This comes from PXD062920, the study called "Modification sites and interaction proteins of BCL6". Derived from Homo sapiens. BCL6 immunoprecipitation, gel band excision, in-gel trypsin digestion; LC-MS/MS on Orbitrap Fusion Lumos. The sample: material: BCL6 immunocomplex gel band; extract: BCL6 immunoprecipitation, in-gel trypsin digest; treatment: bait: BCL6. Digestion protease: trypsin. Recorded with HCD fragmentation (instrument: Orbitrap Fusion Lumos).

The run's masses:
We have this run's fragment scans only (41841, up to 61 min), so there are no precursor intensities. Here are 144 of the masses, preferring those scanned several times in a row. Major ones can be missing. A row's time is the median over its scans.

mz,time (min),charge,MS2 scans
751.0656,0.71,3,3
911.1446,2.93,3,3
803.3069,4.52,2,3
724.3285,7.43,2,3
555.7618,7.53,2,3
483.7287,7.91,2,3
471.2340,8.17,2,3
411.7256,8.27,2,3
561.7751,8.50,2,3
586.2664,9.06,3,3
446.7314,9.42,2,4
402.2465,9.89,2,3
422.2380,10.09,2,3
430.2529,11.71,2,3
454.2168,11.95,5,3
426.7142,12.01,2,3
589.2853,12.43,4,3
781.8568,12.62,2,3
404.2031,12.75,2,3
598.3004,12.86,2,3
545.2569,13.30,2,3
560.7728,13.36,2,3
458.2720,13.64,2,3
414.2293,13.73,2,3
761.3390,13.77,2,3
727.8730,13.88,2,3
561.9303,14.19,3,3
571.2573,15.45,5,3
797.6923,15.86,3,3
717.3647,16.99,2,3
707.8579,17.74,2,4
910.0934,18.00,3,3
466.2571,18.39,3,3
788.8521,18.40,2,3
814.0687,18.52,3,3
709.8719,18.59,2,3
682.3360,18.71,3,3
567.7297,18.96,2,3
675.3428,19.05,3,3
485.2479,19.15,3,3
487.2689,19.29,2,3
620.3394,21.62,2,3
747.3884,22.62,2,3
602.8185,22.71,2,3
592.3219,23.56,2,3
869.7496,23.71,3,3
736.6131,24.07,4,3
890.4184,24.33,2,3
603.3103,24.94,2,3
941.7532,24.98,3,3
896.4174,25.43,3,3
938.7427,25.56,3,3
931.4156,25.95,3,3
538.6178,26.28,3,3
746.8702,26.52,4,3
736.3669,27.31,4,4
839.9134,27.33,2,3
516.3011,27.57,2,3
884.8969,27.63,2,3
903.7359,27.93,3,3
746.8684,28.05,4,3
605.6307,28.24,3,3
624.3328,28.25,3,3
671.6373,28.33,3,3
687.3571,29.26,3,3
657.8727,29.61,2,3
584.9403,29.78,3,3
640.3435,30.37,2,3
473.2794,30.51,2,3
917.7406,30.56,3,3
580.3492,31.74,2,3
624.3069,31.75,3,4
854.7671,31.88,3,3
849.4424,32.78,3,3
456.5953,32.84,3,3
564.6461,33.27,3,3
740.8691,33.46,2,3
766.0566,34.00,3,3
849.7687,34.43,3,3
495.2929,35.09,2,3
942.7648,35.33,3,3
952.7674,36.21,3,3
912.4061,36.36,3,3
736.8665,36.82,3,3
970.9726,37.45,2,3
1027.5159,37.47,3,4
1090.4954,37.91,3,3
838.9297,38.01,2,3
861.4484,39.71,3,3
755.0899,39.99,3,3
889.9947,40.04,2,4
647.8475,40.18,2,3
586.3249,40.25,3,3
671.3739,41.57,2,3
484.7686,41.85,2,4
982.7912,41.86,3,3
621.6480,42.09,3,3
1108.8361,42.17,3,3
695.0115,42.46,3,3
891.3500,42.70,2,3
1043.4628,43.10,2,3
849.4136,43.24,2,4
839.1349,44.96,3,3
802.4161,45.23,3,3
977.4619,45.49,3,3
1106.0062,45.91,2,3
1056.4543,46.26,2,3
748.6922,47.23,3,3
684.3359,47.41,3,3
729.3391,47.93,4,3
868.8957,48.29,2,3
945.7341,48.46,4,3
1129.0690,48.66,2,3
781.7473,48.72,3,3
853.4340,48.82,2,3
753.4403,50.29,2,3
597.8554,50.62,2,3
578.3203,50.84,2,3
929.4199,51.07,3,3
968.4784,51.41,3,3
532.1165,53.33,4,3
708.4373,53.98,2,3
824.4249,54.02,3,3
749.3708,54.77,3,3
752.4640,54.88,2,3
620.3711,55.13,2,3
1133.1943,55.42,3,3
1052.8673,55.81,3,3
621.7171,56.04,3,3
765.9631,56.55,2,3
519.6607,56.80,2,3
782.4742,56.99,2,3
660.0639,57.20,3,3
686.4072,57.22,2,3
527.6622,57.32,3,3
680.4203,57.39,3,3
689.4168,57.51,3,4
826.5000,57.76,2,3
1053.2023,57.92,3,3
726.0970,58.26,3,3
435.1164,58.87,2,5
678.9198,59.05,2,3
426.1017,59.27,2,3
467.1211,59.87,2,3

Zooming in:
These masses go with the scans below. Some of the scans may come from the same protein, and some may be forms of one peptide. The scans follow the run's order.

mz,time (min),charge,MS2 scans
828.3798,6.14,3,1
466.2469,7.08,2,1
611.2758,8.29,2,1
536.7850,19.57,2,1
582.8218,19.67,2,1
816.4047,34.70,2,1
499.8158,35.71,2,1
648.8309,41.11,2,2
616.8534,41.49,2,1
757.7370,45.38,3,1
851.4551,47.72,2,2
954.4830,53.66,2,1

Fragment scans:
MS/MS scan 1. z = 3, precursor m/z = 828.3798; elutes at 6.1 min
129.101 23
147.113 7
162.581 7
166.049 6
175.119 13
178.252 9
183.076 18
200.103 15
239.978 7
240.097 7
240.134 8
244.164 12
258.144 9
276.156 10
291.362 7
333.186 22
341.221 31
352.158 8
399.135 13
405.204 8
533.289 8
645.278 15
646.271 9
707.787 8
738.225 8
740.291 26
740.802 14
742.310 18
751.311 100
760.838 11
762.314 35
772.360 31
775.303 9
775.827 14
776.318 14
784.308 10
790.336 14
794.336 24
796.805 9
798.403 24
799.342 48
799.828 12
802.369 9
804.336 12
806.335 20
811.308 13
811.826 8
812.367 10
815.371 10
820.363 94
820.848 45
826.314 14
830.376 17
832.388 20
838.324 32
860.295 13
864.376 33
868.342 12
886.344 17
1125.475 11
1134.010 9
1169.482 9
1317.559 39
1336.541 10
Peaks accounted for: nothing assigned
Proposed peptides: no peptide assigned

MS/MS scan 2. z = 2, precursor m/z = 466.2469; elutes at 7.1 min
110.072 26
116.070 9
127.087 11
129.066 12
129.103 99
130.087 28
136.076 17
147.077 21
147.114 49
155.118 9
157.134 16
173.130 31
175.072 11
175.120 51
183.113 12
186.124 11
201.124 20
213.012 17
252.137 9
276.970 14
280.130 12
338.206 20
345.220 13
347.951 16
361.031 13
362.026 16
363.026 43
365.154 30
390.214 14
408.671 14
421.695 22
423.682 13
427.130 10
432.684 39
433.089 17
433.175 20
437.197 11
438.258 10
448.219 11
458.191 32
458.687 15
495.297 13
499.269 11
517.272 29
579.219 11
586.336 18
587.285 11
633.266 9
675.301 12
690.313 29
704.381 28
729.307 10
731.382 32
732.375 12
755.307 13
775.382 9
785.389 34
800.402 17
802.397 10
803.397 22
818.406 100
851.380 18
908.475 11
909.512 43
Peaks accounted for:
818.406 y(7)
129.103 y(1)-18
147.114 y(1)
785.389 b(7)
731.382 y(6)
173.130 a(2)
130.087 y(1)-17
201.124 b(2)
800.402 y(7)-18
136.076 imm Y
495.297 y(4)
183.113 b(2)-18
437.197 b(4)
Proposed peptides:
  LSVDYGKK and a sodium ion in place of a proton (+21.982 Da), position not fixed by the fragments, 0.90
Protein: Tubulin alpha-1B chain (TUBA1B, P68363) (or a close relative)

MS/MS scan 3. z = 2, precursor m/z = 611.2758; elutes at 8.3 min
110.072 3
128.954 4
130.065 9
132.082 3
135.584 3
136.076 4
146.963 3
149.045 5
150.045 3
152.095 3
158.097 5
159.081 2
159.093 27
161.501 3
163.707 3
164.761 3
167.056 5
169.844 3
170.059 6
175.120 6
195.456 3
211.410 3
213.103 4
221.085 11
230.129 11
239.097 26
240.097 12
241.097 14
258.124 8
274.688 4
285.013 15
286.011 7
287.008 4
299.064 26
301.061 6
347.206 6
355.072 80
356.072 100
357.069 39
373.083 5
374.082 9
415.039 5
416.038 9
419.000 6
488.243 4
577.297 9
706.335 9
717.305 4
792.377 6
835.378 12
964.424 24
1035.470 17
Peaks accounted for:
159.093 imm W
964.424 y(8)
1035.470 y(9)
835.378 y(7)
230.129 a(2)
577.297 y(5)
706.335 y(6)
258.124 b(2)
347.206 y(3)
175.120 y(1)
Proposed peptides:
  WAEEETETAR, 0.90
Protein: Nephrocystin-1 (NPHP1, O15259)

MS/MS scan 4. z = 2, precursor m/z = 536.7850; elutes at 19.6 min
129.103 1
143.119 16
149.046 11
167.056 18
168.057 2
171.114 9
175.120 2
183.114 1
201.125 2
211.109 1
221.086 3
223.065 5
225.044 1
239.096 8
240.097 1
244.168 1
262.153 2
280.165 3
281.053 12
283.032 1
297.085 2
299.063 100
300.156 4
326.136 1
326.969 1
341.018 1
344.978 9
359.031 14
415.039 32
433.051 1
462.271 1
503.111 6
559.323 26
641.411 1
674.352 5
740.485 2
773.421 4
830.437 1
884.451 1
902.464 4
Peaks accounted for:
559.323 y(5)
143.119 a(2)
171.114 b(2)
674.352 y(6)
902.464 y(8)
773.421 y(7)
300.156 b(3)
280.165 y(5)^2
175.120 y(1)
262.153 y(2)
462.271 y(4)
884.451 y(8)-18
Proposed peptides:
  GIEVDPSISR, 0.99
Protein: Nephrocystin-1 (NPHP1, O15259)

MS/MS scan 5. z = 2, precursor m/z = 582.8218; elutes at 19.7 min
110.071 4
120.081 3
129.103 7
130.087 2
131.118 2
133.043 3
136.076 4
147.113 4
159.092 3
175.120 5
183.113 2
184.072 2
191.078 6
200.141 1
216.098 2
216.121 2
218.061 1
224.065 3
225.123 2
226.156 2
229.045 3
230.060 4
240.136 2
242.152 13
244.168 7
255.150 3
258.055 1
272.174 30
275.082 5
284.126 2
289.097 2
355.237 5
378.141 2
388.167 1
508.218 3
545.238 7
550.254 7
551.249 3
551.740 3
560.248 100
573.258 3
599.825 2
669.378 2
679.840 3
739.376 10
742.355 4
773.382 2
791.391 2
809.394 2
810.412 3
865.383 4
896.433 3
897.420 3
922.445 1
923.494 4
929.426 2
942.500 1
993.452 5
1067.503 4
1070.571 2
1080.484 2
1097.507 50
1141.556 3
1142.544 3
Peaks accounted for:
272.174 y(2)
242.152 b(2)
739.376 y(7)
175.120 y(1)
355.237 b(3)
923.494 y(9)
810.412 y(8)
255.150 y(2)-17
225.123 b(2)-17
Proposed peptides:
  LQLAPSPADPR, 0.99
Protein: tRNA endonuclease ANKZF1 (ANKZF1, Q9H8Y5)

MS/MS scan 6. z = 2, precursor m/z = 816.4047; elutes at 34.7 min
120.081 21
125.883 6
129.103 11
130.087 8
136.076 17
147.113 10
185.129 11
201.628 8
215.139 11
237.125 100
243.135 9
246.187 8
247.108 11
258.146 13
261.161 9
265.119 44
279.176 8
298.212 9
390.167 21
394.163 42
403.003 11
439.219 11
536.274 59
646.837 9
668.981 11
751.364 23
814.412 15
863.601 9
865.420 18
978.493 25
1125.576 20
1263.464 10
Peaks accounted for:
237.125 a(2)
536.274 y(4)
265.119 b(2)
394.163 b(3)
978.493 y(9)
751.364 y(7)
120.081 imm F
390.167 int(PYE)
1125.576 y(10)
136.076 imm Y
258.146 y(2)-18
129.103 y(1)-18
439.219 y(3)
215.139 int(EL-28)
247.108 b(2)-18
147.113 y(1)
261.161 int(LF)
243.135 int(EL)
130.087 y(1)-17
Proposed peptides:
  TYELFLNGGTPYEK, 0.99
Protein: Nephrocystin-1 (NPHP1, O15259)

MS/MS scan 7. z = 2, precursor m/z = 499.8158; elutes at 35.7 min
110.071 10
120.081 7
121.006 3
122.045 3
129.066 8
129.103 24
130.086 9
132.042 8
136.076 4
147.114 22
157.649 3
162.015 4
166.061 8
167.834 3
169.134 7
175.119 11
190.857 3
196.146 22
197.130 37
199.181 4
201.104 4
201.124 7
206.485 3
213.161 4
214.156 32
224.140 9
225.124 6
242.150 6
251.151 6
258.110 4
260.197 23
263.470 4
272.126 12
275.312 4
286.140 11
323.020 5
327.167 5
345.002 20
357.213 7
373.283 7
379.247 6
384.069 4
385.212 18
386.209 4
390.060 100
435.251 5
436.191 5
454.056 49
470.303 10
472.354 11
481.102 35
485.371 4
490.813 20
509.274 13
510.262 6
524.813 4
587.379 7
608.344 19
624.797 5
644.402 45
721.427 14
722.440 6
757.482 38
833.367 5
Peaks accounted for:
644.402 y(6)
757.482 y(7)
214.156 a(2)
129.103 y(1)-18
260.197 y(2)
147.114 y(1)
490.813 p-18^2
608.344 b(6)-18
385.212 int(LGDV)
721.427 b(7)-18
509.274 b(5)-18
272.126 int(GDV)
472.354 y(4)
286.140 int(LGD)
130.086 y(1)-17
224.140 b(2)-18
373.283 y(3)
587.379 y(5)
225.124 b(2)-17
242.150 b(2)
510.262 b(5)-17
379.247 y(7)^2
Proposed peptides:
  QILGDVLLK, 0.99
Protein: Nephrocystin-1 (NPHP1, O15259)

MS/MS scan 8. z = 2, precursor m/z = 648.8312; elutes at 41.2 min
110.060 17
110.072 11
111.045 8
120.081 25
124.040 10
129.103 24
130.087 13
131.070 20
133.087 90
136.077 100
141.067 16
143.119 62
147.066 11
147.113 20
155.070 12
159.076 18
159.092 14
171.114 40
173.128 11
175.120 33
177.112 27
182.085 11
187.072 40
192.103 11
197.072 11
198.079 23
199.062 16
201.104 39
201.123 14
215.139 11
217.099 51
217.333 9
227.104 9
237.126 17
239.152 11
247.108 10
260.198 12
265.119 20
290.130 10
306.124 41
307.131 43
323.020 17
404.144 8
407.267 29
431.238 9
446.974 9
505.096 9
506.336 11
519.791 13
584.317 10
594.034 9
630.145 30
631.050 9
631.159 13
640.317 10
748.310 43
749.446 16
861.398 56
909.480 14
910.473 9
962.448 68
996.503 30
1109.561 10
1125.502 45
Peaks accounted for:
187.072 b(2)
996.503 y(8)
407.267 y(3)
120.081 imm F
129.103 y(1)-18
147.113 y(1)
159.076 a(2)
159.092 imm W
130.087 y(1)-17
260.198 y(2)
506.336 y(4)
Proposed peptides:
  GELSC[+57.0215]GWVFLK isolated at M+1, 0.98
Protein: Nephrocystin-1 (NPHP1, O15259)

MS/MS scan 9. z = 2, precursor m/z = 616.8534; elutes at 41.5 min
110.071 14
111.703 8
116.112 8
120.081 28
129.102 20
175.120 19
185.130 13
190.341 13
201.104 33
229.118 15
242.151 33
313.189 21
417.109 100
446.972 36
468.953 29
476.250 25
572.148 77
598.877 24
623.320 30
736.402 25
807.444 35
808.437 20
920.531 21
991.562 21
Peaks accounted for:
807.444 y(8)
242.151 b(3)
623.320 y(6)
120.081 imm F
476.250 y(5)
736.402 y(7)
920.531 y(9)
313.189 b(4)
991.562 y(10)
129.102 y(1)-18
Proposed peptides:
  AGLALALFGGSQK, 0.99
Protein: DNA helicase MCM8 (MCM8, Q9UJA3)

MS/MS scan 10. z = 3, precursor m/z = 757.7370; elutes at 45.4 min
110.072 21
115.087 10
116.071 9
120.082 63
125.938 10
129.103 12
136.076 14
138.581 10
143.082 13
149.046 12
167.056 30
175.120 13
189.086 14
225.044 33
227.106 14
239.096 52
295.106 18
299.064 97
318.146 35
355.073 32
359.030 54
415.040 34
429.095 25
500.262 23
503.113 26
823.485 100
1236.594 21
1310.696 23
Peaks accounted for:
823.485 y(7)
120.082 imm F
318.146 b(3)-18
1310.696 y(11)
500.262 y(4)
110.072 imm H
136.076 imm Y
189.086 b(2)
175.120 y(1)
Proposed peptides:
  STFLLVYHDC[+57.0215]VLPLLHSTR, 0.90
Protein: Nephrocystin-1 (NPHP1, O15259)

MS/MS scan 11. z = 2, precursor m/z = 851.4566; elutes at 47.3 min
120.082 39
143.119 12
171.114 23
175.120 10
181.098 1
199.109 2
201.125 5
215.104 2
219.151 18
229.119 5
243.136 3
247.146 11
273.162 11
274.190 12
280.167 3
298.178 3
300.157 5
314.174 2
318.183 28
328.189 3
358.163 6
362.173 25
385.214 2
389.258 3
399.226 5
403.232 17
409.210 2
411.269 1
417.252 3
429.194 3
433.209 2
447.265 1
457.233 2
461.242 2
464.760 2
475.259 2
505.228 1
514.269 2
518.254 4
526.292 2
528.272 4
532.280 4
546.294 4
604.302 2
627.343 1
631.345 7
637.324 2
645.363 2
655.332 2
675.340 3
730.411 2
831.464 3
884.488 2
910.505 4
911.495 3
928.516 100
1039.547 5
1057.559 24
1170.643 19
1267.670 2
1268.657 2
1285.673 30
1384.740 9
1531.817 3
Peaks accounted for:
928.516 y(8)
120.082 imm F
1285.673 y(11)
318.183 b(3)
362.173 int(FVD)
1057.559 y(9)
171.114 b(2)
1170.643 y(10)
219.151 int(VF-28)
403.232 y(3)
274.190 y(2)
143.119 a(2)
247.146 int(VF)
175.120 y(1)
1384.740 y(12)
631.345 y(5)
358.163 int(DLE)
1039.547 y(9)-18
229.119 int(DL)
201.125 int(TV)
910.505 y(8)-18
532.280 b(5)
831.464 y(7)
911.495 y(8)-17
298.178 int(PTV)
417.252 b(4)
280.167 int(PTV-18)
328.189 int(VDL)
389.258 a(4)
243.136 int(LE)
1531.817 y(13)
526.292 int(PTVID)
457.233 int(VDLE)
730.411 y(6)
655.332 int(PTVIDE)
475.259 int(FVDL)
464.760 y(8)^2
199.109 int(PT)
215.104 int(VD)
461.242 int(VFVD)
514.269 b(5)-18
645.363 b(6)
1267.670 y(11)-18
181.098 int(PT-18)
Proposed peptides:
  AVFVDLEPTVIDEVR, 0.99
Protein: Tubulin alpha-1B chain (TUBA1B, P68363) (or a close relative)

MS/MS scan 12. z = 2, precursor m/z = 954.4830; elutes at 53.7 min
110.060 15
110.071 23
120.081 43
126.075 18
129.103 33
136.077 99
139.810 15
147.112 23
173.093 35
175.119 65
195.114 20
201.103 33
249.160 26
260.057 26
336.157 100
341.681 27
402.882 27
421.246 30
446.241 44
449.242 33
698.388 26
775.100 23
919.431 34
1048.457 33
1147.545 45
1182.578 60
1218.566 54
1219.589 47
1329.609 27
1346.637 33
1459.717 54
Peaks accounted for:
336.157 b(3)
136.077 imm Y
175.119 y(1)
1459.717 y(13)
1218.566 y(11)
1147.545 y(10)
446.241 y(4)
173.093 b(2)
919.431 y(8)
1346.637 y(12)
1048.457 y(9)
449.242 b(4)
421.246 a(4)
1329.609 y(12)-17
Proposed peptides:
  TAYILQAVESAWEGVDR, 0.99
Protein: Activating signal cointegrator 1 complex subunit 2 (ASCC2, Q9H1I8)

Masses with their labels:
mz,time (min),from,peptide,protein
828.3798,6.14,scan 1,no label,-
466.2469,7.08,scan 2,"LSVDYGKK, carrying a sodium ion in place of a proton (+21.982 Da) at an undetermined site",TUBA1B (or a close relative)
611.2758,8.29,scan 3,WAEEETETAR,NPHP1
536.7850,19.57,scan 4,GIEVDPSISR,NPHP1
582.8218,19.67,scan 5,LQLAPSPADPR,ANKZF1
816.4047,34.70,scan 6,TYELFLNGGTPYEK,NPHP1
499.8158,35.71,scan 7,QILGDVLLK,NPHP1
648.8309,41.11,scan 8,GELSC[+57.0215]GWVFLK isolated at M+1,NPHP1
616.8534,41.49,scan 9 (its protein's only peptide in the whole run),AGLALALFGGSQK,MCM8 (rests on one peptide)
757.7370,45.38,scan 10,STFLLVYHDC[+57.0215]VLPLLHSTR,NPHP1
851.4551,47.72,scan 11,AVFVDLEPTVIDEVR,TUBA1B (or a close relative)
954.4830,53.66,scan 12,TAYILQAVESAWEGVDR,ASCC2

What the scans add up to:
- Scans 2 and 11: 2 peptides of Tubulin alpha-1B chain (TUBA1B, P68363). These scans cover residues 65-79 and 157-164 of its 451 residues. Each could also come from a close relative.
- Scans 3, 4, 6, 7, 8 and 10: 6 peptides of Nephrocystin-1 (NPHP1, O15259). These scans cover residues 484-494, 507-530, 586-594, 650-668 and 674-683 of its 732 residues.